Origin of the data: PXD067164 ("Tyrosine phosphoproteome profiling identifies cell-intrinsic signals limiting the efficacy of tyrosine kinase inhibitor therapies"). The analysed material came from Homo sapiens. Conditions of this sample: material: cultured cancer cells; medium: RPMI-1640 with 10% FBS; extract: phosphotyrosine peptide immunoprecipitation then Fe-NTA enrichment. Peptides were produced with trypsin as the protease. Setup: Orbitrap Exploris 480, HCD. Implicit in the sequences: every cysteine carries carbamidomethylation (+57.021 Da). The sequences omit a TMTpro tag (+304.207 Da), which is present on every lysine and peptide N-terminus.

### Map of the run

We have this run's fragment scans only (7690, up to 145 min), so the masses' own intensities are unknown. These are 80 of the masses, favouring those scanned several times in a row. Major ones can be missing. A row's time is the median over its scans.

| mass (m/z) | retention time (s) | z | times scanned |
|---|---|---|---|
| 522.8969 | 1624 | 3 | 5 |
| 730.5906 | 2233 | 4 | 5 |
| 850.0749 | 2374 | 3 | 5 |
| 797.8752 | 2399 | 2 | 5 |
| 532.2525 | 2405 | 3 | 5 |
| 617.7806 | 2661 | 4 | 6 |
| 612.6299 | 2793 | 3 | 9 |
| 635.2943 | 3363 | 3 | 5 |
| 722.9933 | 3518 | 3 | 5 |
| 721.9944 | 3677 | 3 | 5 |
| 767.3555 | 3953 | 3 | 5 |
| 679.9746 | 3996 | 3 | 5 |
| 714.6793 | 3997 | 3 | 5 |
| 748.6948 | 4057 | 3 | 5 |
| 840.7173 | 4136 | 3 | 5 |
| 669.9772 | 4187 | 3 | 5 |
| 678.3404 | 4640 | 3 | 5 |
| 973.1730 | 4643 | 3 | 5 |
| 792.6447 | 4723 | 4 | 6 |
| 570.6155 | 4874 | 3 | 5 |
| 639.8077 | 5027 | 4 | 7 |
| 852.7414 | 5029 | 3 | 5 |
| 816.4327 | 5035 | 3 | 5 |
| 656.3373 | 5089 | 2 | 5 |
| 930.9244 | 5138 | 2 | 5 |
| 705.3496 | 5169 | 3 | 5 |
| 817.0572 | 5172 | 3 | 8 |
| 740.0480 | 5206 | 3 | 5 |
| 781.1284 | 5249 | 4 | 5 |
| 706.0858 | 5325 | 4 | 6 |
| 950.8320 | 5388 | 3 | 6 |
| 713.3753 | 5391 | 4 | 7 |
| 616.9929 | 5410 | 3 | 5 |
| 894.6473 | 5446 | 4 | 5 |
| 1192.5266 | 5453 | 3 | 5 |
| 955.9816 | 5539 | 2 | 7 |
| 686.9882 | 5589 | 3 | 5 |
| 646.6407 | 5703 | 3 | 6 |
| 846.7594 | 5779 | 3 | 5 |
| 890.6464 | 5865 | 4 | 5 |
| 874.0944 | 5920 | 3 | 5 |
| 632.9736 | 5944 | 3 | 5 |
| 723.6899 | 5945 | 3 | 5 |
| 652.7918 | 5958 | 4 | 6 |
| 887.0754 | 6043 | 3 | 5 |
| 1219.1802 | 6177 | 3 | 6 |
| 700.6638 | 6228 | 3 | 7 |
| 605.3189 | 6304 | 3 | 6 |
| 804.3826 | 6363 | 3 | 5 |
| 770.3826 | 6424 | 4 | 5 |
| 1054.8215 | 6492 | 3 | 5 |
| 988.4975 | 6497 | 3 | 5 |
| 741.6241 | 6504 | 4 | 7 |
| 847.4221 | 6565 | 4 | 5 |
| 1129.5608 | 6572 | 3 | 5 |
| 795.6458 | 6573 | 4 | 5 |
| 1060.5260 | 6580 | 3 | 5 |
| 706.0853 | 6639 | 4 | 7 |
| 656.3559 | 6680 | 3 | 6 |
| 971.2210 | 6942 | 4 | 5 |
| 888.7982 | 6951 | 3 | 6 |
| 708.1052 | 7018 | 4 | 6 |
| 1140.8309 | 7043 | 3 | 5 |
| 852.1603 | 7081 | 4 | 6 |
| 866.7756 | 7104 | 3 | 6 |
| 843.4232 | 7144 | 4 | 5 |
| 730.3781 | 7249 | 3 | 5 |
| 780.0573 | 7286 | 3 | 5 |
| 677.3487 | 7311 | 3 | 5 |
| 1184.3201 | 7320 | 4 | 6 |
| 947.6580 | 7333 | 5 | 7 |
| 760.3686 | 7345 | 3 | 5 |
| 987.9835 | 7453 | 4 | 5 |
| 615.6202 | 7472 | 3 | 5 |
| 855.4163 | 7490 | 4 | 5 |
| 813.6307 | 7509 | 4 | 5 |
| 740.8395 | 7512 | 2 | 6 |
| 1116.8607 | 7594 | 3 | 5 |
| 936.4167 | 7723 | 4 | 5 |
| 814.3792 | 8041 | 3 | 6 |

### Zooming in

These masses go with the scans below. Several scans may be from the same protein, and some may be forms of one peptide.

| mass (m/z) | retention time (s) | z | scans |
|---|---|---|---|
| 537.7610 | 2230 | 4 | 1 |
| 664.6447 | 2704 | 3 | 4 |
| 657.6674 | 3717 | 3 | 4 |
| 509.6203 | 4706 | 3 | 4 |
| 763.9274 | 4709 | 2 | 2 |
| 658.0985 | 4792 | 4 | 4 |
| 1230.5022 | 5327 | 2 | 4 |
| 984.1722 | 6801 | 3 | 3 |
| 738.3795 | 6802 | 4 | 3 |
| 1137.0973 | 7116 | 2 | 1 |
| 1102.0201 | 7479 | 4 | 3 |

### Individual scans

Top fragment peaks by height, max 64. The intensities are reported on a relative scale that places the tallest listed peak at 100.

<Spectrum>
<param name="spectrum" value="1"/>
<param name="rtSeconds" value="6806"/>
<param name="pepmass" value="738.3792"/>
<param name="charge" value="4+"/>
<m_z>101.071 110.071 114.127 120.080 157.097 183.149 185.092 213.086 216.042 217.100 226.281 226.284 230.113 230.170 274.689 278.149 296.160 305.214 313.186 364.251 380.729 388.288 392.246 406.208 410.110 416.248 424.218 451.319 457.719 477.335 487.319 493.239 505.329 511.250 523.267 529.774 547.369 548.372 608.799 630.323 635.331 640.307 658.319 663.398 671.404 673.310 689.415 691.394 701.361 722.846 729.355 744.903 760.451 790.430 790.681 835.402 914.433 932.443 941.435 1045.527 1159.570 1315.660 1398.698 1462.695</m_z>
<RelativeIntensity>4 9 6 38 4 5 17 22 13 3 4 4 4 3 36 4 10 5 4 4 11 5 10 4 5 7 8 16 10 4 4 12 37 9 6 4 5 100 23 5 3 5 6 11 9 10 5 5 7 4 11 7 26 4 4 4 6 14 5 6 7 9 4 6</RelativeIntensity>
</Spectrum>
Candidates, best first:
1) SLPSY(ph)LNGVM(ox)PPTQSFAPDPK, 0.99
Peak assignments: [(548.372, "y(2)"), (120.080, "imm(F)"), (505.329, "b(2)"), (274.689, "y(2)^2"), (760.451, "y(4)"), (213.086, "internal-PD"), (185.092, "internal-PS"), (451.319, "y(1)"), (932.443, "b(5)"), (216.042, "imm(Y(ph))"), (663.398, "y(3)"), (380.729, "y(4)^2"), (296.160, "internal-PPT"), (392.246, "b(1)"), (671.404, "b(4)-18"), (1315.660, "b(9)"), (511.250, "internal-PPTQS"), (424.218, "internal-PPTQ"), (744.903, "y(11)^2"), (1159.570, "b(7)"), (416.248, "y(5)^2"), (1462.695, "b(10)"), (914.433, "b(5)-18"), (1045.527, "b(6)"), (658.319, "internal-PPTQSF"), (689.415, "b(4)"), (305.214, "intact tag"), (278.149, "internal-PPT-18"), (477.335, "a(2)"), (230.113, "internal-TQ"), (487.319, "b(2)-18"), (364.251, "a(1)"), (101.071, "imm(Q)"), (1398.698, "b(10)-64"), (157.097, "internal-GV")]

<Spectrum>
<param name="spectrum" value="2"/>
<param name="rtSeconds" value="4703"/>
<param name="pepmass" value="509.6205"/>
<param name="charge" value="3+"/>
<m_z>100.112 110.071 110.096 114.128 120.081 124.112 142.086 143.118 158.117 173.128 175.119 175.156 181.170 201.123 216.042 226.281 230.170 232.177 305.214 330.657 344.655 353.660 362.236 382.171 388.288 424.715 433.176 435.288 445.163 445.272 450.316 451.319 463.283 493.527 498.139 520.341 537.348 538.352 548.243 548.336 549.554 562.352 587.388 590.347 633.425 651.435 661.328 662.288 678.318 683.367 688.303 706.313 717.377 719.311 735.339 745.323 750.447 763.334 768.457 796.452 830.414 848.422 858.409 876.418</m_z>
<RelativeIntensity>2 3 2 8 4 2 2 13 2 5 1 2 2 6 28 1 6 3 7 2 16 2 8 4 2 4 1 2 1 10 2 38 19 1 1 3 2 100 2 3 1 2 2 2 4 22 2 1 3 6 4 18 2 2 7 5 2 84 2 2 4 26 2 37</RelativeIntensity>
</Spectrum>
Candidates, best first:
1) GTY(ph)GILSK, 0.99
Peak assignments: [(538.352, "y(2)"), (763.334, "b(4)"), (451.319, "y(1)"), (876.418, "b(5)"), (216.042, "imm(Y(ph))"), (848.422, "a(5)"), (651.435, "y(3)"), (463.283, "b(2)"), (706.313, "b(3)"), (445.272, "b(2)-18"), (362.236, "b(1)"), (735.339, "a(4)"), (305.214, "intact tag"), (201.123, "internal-LS"), (173.128, "internal-LS-28"), (745.323, "b(4)-18"), (633.425, "y(3)-18"), (688.303, "b(3)-18"), (520.341, "y(2)-18"), (678.318, "a(3)"), (858.409, "b(5)-18"), (435.288, "a(2)")]

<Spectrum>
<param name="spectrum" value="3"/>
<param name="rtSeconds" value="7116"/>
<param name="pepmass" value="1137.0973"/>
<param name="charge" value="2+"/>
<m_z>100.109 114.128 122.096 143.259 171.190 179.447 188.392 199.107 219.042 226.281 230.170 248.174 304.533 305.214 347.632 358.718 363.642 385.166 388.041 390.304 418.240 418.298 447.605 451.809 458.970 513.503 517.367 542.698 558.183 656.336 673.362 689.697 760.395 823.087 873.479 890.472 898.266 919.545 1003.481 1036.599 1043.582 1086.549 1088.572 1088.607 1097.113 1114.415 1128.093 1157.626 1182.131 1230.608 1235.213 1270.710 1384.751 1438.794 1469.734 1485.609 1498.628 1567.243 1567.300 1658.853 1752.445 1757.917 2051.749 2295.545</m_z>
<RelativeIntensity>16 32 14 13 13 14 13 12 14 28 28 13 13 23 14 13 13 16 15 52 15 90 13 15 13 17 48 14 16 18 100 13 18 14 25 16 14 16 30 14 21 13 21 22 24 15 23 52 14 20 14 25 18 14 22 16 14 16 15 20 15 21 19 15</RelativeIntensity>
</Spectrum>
Candidates, best first:
1) LVY(ph)ENINGLSIPSASGVR, 0.99
Peak assignments: [(673.362, "y(7)"), (418.298, "b(1)"), (1157.626, "y(12)"), (390.304, "a(1)"), (517.367, "b(2)"), (1003.481, "b(5)"), (873.479, "y(9)"), (1270.710, "y(13)"), (1128.093, "parent-18^2"), (305.214, "intact tag"), (1469.734, "b(10)-18"), (1043.582, "y(11)"), (1230.608, "b(7)"), (760.395, "b(3)"), (1384.751, "y(14)"), (656.336, "y(7)-17"), (418.240, "y(4)")]

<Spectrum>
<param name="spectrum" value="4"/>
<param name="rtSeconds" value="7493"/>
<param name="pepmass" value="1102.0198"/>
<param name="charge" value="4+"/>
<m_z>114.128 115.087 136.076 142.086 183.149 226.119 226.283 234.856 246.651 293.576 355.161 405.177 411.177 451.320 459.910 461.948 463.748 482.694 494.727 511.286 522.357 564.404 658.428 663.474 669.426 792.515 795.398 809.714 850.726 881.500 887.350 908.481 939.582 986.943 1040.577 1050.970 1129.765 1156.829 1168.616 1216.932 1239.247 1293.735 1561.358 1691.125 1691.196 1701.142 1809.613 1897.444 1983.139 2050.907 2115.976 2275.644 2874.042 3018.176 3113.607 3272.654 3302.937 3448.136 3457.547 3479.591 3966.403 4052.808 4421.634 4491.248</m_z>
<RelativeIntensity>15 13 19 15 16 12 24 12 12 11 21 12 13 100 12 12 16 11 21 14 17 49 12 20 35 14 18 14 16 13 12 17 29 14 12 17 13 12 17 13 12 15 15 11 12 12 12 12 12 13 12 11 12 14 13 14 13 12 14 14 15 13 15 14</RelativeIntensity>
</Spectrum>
Candidates, best first:
1) YGSLNSLESTSSSGIGSY(ph)STQM(ox)SGTDNPEQFEVLK, 0.30
2) none of these, 0.70
Peak assignments: [(451.320, "y(1)"), (564.404, "y(2)"), (939.582, "y(5)"), (355.161, "internal-PEQ"), (663.474, "y(3)"), (136.076, "imm(Y)"), (908.481, "b(6)-18"), (1168.616, "b(8)"), (1293.735, "y(8)"), (792.515, "y(4)"), (3479.591, "y(29)"), (405.177, "internal-EQF")]

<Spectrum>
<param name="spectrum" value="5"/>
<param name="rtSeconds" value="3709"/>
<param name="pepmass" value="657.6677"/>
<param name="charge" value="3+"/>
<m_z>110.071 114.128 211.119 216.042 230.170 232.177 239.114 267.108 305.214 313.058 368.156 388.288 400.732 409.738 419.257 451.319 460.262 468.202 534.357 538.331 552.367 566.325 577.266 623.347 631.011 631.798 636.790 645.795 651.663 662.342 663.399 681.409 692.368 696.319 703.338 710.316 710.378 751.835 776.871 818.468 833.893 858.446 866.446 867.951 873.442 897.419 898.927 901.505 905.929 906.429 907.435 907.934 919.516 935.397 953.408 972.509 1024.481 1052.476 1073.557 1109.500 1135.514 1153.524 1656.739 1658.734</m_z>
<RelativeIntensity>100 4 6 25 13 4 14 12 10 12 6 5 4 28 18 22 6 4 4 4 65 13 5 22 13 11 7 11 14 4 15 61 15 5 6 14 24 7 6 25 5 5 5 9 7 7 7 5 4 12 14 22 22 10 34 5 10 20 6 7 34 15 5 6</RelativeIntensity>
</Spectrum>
Candidates, best first:
1) NFGSY(ph)VTHETK, 0.99
Peak assignments: [(110.071, "imm(H)"), (552.367, "y(2)"), (681.409, "y(3)"), (1135.514, "b(7)-18"), (953.408, "b(5)"), (409.738, "y(4)^2"), (216.042, "imm(Y(ph))"), (818.468, "y(4)"), (710.378, "b(4)"), (623.347, "b(3)"), (451.319, "y(1)"), (919.516, "y(5)"), (1052.476, "b(6)"), (419.257, "b(1)"), (1153.524, "b(7)"), (692.368, "b(4)-18"), (663.399, "y(3)-18"), (710.316, "b(9)^2"), (239.114, "internal-TH"), (651.663, "parent-18^3"), (566.325, "b(2)"), (267.108, "internal-HE"), (645.795, "b(8)^2"), (305.214, "intact tag"), (935.397, "b(5)-18"), (1024.481, "a(6)"), (636.790, "b(8)-18^2"), (751.835, "b(10)-18^2"), (460.262, "y(5)^2"), (776.871, "y(10)^2"), (211.119, "internal-TH-28"), (703.338, "y(9)^2"), (368.156, "internal-THE"), (901.505, "y(5)-18"), (400.732, "y(4)-18^2"), (538.331, "a(2)"), (534.357, "y(2)-18")]

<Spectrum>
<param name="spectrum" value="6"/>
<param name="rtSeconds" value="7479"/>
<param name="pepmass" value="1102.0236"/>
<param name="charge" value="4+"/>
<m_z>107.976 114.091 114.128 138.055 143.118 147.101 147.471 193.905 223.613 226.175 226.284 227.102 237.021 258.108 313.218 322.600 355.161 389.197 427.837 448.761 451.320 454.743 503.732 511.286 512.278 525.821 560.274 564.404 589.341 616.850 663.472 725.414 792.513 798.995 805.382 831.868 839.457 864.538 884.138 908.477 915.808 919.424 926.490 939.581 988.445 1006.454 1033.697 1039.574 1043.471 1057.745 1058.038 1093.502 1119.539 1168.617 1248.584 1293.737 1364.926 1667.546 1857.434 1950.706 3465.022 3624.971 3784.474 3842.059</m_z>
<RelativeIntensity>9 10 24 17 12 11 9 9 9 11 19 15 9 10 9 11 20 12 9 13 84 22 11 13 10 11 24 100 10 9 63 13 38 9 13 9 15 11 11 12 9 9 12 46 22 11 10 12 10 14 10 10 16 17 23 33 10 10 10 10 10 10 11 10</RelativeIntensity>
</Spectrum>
Candidates, best first:
1) YGS(ph)LNSLESTSSSGIGSYSTQM(ox)SGTDNPEQFEVLK, 0.70
2) YGSLNS(ph)LESTSSSGIGSYSTQM(ox)SGTDNPEQFEVLK, 0.10
3) Y(ph)GSLNSLESTSSSGIGSYSTQM(ox)SGTDNPEQFEVLK, 0.10
These differ only in where the modification sits.
Peak assignments, taking the likeliest candidate: [(564.404, "y(2)"), (451.320, "y(1)"), (663.472, "y(3)"), (939.581, "y(5)"), (792.513, "y(4)"), (1293.737, "y(8)"), (1248.584, "b(8)"), (988.445, "b(6)-18"), (355.161, "internal-PEQ"), (1119.539, "b(7)"), (227.102, "internal-PE"), (805.382, "b(4)"), (908.477, "b(6)-98"), (1006.454, "b(6)"), (258.108, "internal-EQ"), (919.424, "b(5)")]

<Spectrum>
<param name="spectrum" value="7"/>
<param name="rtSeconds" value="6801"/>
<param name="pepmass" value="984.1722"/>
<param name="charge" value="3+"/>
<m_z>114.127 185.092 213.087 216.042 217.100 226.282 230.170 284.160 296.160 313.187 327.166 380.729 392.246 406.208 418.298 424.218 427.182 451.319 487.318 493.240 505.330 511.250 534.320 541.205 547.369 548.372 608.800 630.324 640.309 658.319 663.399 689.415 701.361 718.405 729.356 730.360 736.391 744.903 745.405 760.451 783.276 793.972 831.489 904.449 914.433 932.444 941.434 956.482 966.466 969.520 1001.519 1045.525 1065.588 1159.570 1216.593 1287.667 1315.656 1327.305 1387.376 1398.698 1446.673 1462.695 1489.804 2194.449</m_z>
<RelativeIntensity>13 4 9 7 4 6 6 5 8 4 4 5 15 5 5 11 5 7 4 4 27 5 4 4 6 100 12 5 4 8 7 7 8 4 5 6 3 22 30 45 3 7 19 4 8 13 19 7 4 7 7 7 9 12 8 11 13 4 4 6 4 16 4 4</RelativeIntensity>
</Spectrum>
The same neutral mass as scan 1, at another charge and at about the same time. Recurring here: that scan's b(9), b(10), y(1), y(2), y(3), y(4), y(4)^2 and y(11)^2.
Candidates, best first:
1) SLPSY(ph)LNGVM(ox)PPTQSFAPDPK, 0.99
Peak assignments: [(548.372, "y(2)"), (760.451, "y(4)"), (745.405, "y(11)^2 iso1"), (505.330, "b(2)"), (744.903, "y(11)^2"), (831.489, "y(5)"), (1462.695, "b(10)"), (392.246, "b(1)"), (1315.656, "b(9)"), (932.444, "b(5)"), (1159.570, "b(7)"), (1287.667, "a(9)"), (424.218, "internal-PPTQ"), (213.087, "internal-PD"), (1065.588, "y(7)"), (1216.593, "b(8)"), (914.433, "b(5)-18"), (296.160, "internal-PPT"), (658.319, "internal-PPTQSF"), (451.319, "y(1)"), (1001.519, "y(16)-17^2"), (689.415, "b(4)"), (216.042, "imm(Y(ph))"), (663.399, "y(3)"), (1045.525, "b(6)"), (1398.698, "b(10)-64"), (511.250, "internal-PPTQS"), (380.729, "y(4)^2"), (185.092, "internal-PS"), (327.166, "internal-PTQ"), (541.205, "internal-LPSY(ph)"), (904.449, "a(5)"), (487.318, "b(2)-18"), (736.391, "y(11)-17^2")]

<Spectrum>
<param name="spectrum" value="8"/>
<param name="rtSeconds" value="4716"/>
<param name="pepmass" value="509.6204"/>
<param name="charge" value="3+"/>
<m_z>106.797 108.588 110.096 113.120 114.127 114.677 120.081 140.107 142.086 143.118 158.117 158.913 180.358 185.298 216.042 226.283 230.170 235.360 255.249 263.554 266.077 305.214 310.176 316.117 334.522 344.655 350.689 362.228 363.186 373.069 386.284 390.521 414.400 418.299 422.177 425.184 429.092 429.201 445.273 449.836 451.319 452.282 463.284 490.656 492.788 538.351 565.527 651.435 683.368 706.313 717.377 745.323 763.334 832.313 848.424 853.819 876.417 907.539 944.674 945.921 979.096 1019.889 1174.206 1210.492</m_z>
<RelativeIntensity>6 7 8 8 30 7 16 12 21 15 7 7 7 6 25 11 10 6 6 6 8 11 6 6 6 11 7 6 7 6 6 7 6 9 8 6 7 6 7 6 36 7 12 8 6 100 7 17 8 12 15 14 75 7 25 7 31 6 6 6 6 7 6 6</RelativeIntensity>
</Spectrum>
Same precursor as scan 2 and at about the same time. Shared peaks include scan 2's b(2), b(3), b(4), b(5), y(1), y(2) and y(3).
Candidates, best first:
1) GTY(ph)GILSK, 0.99
Peak assignments: [(538.351, "y(2)"), (763.334, "b(4)"), (451.319, "y(1)"), (876.417, "b(5)"), (848.424, "a(5)"), (216.042, "imm(Y(ph))"), (651.435, "y(3)"), (745.323, "b(4)-18"), (463.284, "b(2)"), (706.313, "b(3)"), (305.214, "intact tag"), (445.273, "b(2)-18")]

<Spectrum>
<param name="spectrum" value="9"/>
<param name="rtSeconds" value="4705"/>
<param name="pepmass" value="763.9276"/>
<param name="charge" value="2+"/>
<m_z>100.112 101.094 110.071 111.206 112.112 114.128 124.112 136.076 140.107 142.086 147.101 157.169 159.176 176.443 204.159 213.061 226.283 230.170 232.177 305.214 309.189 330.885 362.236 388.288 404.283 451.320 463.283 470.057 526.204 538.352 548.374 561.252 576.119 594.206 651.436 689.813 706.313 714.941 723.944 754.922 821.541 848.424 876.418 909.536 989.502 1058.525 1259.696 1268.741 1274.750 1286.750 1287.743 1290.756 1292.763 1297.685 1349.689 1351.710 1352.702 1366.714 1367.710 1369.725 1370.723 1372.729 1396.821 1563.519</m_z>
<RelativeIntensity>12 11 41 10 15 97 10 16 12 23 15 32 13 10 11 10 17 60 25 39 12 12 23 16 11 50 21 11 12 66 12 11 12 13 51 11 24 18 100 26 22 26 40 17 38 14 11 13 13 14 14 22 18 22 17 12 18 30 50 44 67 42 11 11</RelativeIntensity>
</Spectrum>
Same neutral mass as scan 2, at another charge and at about the same time. Recurring here: that scan's b(1), b(2), b(3), b(5), y(1), y(2) and y(3).
Candidates, best first:
1) GTY(ph)GILSK, 0.99
Peak assignments: [(538.352, "y(2)"), (651.436, "y(3)"), (451.320, "y(1)"), (876.418, "b(5)"), (305.214, "intact tag"), (989.502, "b(6)"), (754.922, "parent-18^2"), (848.424, "a(5)"), (706.313, "b(3)"), (362.236, "b(1)"), (821.541, "y(5)"), (463.283, "b(2)"), (714.941, "parent-98^2"), (136.076, "imm(Y)"), (1058.525, "b(7)-18")]

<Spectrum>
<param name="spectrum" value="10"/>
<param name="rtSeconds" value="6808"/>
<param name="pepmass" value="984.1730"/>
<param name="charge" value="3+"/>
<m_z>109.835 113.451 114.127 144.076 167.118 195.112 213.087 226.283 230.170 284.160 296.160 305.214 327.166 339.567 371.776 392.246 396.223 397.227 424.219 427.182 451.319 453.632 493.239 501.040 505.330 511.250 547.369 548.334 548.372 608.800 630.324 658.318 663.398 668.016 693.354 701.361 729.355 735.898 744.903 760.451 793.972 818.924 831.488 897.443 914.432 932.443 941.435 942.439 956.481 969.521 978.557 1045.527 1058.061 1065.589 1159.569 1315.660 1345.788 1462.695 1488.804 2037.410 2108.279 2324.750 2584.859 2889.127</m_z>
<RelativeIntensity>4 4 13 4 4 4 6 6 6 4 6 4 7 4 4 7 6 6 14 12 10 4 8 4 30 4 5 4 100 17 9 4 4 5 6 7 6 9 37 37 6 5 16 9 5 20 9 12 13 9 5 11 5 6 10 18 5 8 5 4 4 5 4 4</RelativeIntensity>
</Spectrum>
Same precursor as scan 7 and at about the same time. The peaks in common include that scan's b(10), y(1), y(2), y(3), y(4), y(5), y(7) and y(11)^2.
Candidates, best first:
1) SLPSY(ph)LNGVM(ox)PPTQSFAPDPK, 0.99
Peak assignments: [(548.372, "y(2)"), (760.451, "y(4)"), (744.903, "y(11)^2"), (505.330, "b(2)"), (932.443, "b(5)"), (1315.660, "b(9)"), (831.488, "y(5)"), (424.219, "internal-PPTQ"), (1045.527, "b(6)"), (451.319, "y(1)"), (1159.569, "b(7)"), (735.898, "y(11)-18^2"), (1462.695, "b(10)"), (327.166, "internal-PTQ"), (392.246, "b(1)"), (213.087, "internal-PD"), (296.160, "internal-PPT"), (1065.589, "y(7)"), (978.557, "y(6)"), (1488.804, "y(11)"), (914.432, "b(5)-18"), (511.250, "internal-PPTQS"), (658.318, "internal-PPTQSF"), (663.398, "y(3)"), (167.118, "internal-PP-28"), (195.112, "internal-PP"), (305.214, "intact tag")]

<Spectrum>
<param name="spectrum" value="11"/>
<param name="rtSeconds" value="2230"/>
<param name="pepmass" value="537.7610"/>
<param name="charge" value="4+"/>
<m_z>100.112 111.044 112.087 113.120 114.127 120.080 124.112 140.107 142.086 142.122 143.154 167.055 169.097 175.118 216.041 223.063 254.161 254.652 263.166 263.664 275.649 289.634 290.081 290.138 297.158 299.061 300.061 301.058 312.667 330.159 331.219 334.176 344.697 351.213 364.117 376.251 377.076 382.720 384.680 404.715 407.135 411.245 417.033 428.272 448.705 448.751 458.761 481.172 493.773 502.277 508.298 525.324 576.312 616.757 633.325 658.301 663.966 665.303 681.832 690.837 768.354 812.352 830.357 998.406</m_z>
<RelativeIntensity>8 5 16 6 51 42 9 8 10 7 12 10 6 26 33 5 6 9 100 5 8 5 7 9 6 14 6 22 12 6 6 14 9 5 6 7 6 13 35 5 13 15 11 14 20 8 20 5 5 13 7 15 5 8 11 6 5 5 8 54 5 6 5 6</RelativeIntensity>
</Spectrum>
Candidates, best first:
1) ARPATDSFDDY(ph)PPRR, 0.99
Peak assignments: [(263.166, "y(4)^2"), (690.837, "b(10)^2"), (120.080, "imm(F)"), (384.680, "y(5)^2"), (216.041, "imm(Y(ph))"), (175.118, "y(1)"), (458.761, "b(6)^2"), (112.087, "imm(R-17)"), (525.324, "y(4)"), (411.245, "y(3)-17"), (428.272, "y(3)"), (502.277, "b(7)^2"), (633.325, "b(9)^2"), (254.652, "y(4)-17^2"), (616.757, "y(9)^2"), (681.832, "b(10)-18^2"), (508.298, "y(4)-17"), (376.251, "b(1)"), (254.161, "internal-RP"), (331.219, "y(2)"), (998.406, "y(7)"), (812.352, "b(11)^2"), (169.097, "internal-PA"), (351.213, "internal-PPR"), (768.354, "y(5)")]

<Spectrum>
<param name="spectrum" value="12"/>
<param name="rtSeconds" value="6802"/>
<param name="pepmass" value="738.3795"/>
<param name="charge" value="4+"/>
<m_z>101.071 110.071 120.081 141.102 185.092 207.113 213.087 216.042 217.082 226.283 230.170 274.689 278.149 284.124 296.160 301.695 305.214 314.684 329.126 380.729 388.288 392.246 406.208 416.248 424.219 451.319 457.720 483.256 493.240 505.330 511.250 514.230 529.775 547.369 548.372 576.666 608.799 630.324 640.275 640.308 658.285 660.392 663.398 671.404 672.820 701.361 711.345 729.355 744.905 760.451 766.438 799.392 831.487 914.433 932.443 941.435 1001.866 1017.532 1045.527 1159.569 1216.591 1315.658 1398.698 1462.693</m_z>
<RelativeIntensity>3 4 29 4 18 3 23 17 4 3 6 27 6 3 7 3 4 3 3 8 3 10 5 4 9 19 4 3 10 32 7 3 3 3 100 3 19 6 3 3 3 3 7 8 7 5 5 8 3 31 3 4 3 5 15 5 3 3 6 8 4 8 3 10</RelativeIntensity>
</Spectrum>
The same precursor as scan 1 and at about the same time. Recurring here: scan 1's y(1), y(2), y(2)^2, y(3), y(4), y(4)^2, y(5)^2 and y(11)^2.
Candidates, best first:
1) SLPSY(ph)LNGVM(ox)PPTQSFAPDPK, 0.99
Peak assignments: [(548.372, "y(2)"), (505.330, "b(2)"), (760.451, "y(4)"), (120.081, "imm(F)"), (274.689, "y(2)^2"), (213.087, "internal-PD"), (451.319, "y(1)"), (185.092, "internal-PS"), (216.042, "imm(Y(ph))"), (932.443, "b(5)"), (1462.693, "b(10)"), (392.246, "b(1)"), (424.219, "internal-PPTQ"), (1159.569, "b(7)"), (1315.658, "b(9)"), (671.404, "b(4)-18"), (380.729, "y(4)^2"), (663.398, "y(3)"), (511.250, "internal-PPTQS"), (296.160, "internal-PPT"), (1045.527, "b(6)"), (278.149, "internal-PPT-18"), (914.433, "b(5)-18"), (305.214, "intact tag"), (416.248, "y(5)^2"), (1216.591, "b(8)"), (831.487, "y(5)"), (744.905, "y(11)^2"), (1017.532, "a(6)"), (101.071, "imm(Q)"), (1398.698, "b(10)-64"), (284.124, "internal-APD")]

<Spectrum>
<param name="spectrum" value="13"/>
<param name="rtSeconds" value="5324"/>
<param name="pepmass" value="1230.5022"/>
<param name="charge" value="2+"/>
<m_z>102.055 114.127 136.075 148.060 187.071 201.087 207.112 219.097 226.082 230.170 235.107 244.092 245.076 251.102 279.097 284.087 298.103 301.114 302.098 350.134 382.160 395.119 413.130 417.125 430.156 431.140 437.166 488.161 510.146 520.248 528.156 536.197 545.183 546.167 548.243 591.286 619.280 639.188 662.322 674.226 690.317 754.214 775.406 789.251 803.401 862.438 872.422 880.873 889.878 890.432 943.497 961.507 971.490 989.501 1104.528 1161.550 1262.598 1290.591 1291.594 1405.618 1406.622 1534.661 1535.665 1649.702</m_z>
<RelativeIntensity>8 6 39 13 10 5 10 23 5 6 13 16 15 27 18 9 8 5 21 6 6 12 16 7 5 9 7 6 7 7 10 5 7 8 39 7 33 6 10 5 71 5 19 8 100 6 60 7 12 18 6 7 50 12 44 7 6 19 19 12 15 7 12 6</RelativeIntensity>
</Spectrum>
Candidates, best first:
1) Y(ph)AALSVDGEDENEGEDYAE, 0.99
Peak assignments: [(803.401, "b(4)"), (690.317, "b(3)"), (872.422, "b(5)-18"), (971.490, "b(6)-18"), (1104.528, "b(7)"), (548.243, "b(1)"), (136.075, "imm(Y)"), (619.280, "b(2)"), (251.102, "internal-DY-28"), (219.097, "y(2)"), (302.098, "internal-DGE"), (775.406, "a(4)"), (1291.594, "b(9) iso1"), (1290.591, "b(9)"), (279.097, "internal-DY"), (890.432, "b(5)"), (244.092, "internal-EN"), (1406.622, "b(10) iso1"), (245.076, "internal-ED"), (148.060, "y(1)"), (235.107, "internal-YA"), (1535.665, "b(11) iso1"), (1405.618, "b(10)"), (989.501, "b(6)"), (187.071, "internal-GE"), (207.112, "internal-YA-28"), (662.322, "a(3)"), (284.087, "internal-DGE-18"), (431.140, "internal-GEDE"), (102.055, "imm(E)"), (417.125, "internal-DGED"), (961.507, "a(6)"), (591.286, "a(2)"), (1534.661, "b(11)"), (520.248, "a(1)"), (1161.550, "b(8)"), (350.134, "internal-DYA"), (862.438, "a(5)"), (488.161, "internal-EDEN"), (1262.598, "a(9)"), (382.160, "y(3)"), (201.087, "y(2)-18"), (301.114, "internal-NEG"), (226.082, "internal-EN-18"), (430.156, "internal-ENEG")]

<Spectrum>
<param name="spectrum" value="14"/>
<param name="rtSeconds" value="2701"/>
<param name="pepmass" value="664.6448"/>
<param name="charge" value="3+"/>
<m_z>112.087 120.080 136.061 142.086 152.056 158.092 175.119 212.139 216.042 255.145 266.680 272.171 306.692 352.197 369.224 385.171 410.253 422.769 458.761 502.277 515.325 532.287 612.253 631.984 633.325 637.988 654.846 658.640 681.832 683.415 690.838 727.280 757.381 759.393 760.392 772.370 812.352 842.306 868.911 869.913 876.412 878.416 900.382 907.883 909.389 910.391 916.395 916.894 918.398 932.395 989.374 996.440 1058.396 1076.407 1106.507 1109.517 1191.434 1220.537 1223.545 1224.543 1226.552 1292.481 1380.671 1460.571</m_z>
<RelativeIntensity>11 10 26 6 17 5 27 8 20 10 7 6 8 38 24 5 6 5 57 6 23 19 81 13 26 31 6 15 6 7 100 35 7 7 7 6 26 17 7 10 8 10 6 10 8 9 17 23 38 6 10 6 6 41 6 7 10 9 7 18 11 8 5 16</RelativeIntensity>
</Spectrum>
Relative to scan 11, this peptide measures about 156.10 Da lighter. Recurring here: scan 11's b(6)^2, b(7)^2, b(9)^2, b(10)^2, b(11)^2 and y(1). Moved by the same mass: that scan's y(3) to 272.171 (y(2) here), y(4) to 369.224 (y(3) here), y(5) to 612.253 (y(4) here), y(7) to 842.306 (y(6) here).
Candidates, best first:
1) ARPATDSFDDY(ph)PPR, 0.99
Peak assignments: [(690.838, "b(10)^2"), (612.253, "y(4)"), (458.761, "b(6)^2"), (1076.407, "y(8)"), (352.197, "y(3)-17"), (727.280, "y(5)"), (175.119, "y(1)"), (812.352, "b(11)^2"), (633.325, "b(9)^2"), (369.224, "y(3)"), (515.325, "b(2)-17"), (216.042, "imm(Y(ph))"), (842.306, "y(6)"), (1460.571, "y(12)"), (658.640, "parent-18^3"), (631.984, "parent-98^3"), (112.087, "imm(R-17)"), (120.080, "imm(F)"), (989.374, "y(7)"), (255.145, "y(2)-17"), (1191.434, "y(9)"), (306.692, "b(3)-17^2"), (1292.481, "y(10)"), (266.680, "b(2)^2"), (683.415, "b(4)-17"), (272.171, "y(2)"), (1058.396, "y(8)-18"), (681.832, "b(10)-18^2"), (502.277, "b(7)^2"), (1380.671, "b(10)"), (385.171, "internal-PATD"), (158.092, "y(1)-17")]

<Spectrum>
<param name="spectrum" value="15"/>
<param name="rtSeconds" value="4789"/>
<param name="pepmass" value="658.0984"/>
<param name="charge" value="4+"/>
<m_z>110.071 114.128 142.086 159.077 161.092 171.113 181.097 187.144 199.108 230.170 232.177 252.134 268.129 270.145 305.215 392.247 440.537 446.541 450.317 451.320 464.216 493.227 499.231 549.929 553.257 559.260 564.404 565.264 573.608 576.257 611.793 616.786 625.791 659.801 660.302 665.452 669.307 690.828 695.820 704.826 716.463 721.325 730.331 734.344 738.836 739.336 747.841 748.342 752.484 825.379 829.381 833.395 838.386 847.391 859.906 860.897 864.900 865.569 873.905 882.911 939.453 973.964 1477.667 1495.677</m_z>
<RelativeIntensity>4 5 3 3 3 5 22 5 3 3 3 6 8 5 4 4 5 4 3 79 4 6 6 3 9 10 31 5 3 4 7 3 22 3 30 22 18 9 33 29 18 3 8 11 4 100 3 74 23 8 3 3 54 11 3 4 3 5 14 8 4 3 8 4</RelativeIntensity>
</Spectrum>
Candidates, best first:
1) SGRDY(ph)STVSASPTALSTLK, 0.99
Peak assignments: [(739.336, "b(11)-18^2"), (451.320, "y(1)"), (748.342, "b(11)^2"), (838.386, "b(13)-18^2"), (695.820, "b(10)-18^2"), (564.404, "y(2)"), (660.302, "b(9)-18^2"), (704.826, "b(10)^2"), (752.484, "y(4)"), (665.452, "y(3)"), (181.097, "internal-PT-18"), (625.791, "b(8)^2"), (669.307, "b(9)^2"), (873.905, "b(14)-18^2"), (847.391, "b(13)^2"), (882.911, "b(14)^2"), (1477.667, "b(11)-18"), (252.134, "internal-PTA-18"), (171.113, "internal-PT-28"), (865.569, "y(5)"), (270.145, "internal-PTA"), (305.215, "intact tag"), (576.257, "b(7)^2"), (939.453, "b(15)^2"), (1495.677, "b(11)"), (392.247, "b(1)"), (616.786, "b(8)-18^2"), (199.108, "internal-PT"), (159.077, "internal-SA"), (973.964, "b(16)-18^2")]

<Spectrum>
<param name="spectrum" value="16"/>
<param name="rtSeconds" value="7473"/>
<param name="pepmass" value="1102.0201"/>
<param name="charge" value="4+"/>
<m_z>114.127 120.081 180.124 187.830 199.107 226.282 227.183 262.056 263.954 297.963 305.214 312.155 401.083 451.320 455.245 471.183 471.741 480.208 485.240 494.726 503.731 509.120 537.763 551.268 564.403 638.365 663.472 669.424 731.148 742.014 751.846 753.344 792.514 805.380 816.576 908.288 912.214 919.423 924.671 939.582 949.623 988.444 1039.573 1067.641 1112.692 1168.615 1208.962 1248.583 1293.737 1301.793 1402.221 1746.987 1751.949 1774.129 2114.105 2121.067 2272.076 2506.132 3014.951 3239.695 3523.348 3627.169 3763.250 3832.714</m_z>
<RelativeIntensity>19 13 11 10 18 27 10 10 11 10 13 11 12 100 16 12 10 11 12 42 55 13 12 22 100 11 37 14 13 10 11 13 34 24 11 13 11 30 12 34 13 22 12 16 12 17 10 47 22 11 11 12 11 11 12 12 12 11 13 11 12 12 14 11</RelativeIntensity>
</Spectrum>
Candidates, best first:
1) Y(ph)GSLNSLESTSSSGIGSYSTQM(ox)SGTDNPEQFEVLK, 0.90
Peak assignments: [(451.320, "y(1)"), (564.403, "y(2)"), (1248.583, "b(8)"), (663.472, "y(3)"), (939.582, "y(5)"), (792.514, "y(4)"), (919.423, "b(5)"), (805.380, "b(4)"), (1293.737, "y(8)"), (988.444, "b(6)-18"), (1067.641, "y(6)"), (305.214, "intact tag"), (120.081, "imm(F)"), (638.365, "y(8)-18^2"), (480.208, "internal-YSTQ")]

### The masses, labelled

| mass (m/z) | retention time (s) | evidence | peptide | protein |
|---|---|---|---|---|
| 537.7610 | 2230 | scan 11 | ARPATDSFDDY(ph)PPRR | EIF4B |
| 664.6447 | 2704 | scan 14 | ARPATDSFDDY(ph)PPR | EIF4B |
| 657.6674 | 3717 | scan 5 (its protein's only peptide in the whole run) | NFGSY(ph)VTHETK | DYNLL1 (or a close relative) (rests on one peptide) |
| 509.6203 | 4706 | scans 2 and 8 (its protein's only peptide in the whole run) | GTY(ph)GILSK | GOLGA3 (rests on one peptide) |
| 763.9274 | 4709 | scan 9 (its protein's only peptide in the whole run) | GTY(ph)GILSK | GOLGA3 (rests on one peptide) |
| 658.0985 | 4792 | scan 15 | SGRDY(ph)STVSASPTALSTLK | ARHGEF5 |
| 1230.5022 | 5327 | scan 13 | Y(ph)AALSVDGEDENEGEDYAE | EIF4B |
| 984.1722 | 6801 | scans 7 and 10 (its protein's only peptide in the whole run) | SLPSY(ph)LNGVM(ox)PPTQSFAPDPK | ERRFI1 (rests on one peptide) |
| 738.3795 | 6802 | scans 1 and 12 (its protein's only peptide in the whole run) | SLPSY(ph)LNGVM(ox)PPTQSFAPDPK | ERRFI1 (rests on one peptide) |
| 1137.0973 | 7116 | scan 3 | LVY(ph)ENINGLSIPSASGVR | FRS2 |
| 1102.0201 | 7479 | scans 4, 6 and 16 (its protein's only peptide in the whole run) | Y(ph)GSLNSLESTSSSGIGSYSTQM(ox)SGTDNPEQFEVLK | ARFGEF1 (rests on one peptide) |

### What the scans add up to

- Scans 11, 13 and 14: 3 peptides of Eukaryotic translation initiation factor 4B (EIF4B, P23588). These scans cover residues 201-215 and 593-611 of its 611 residues.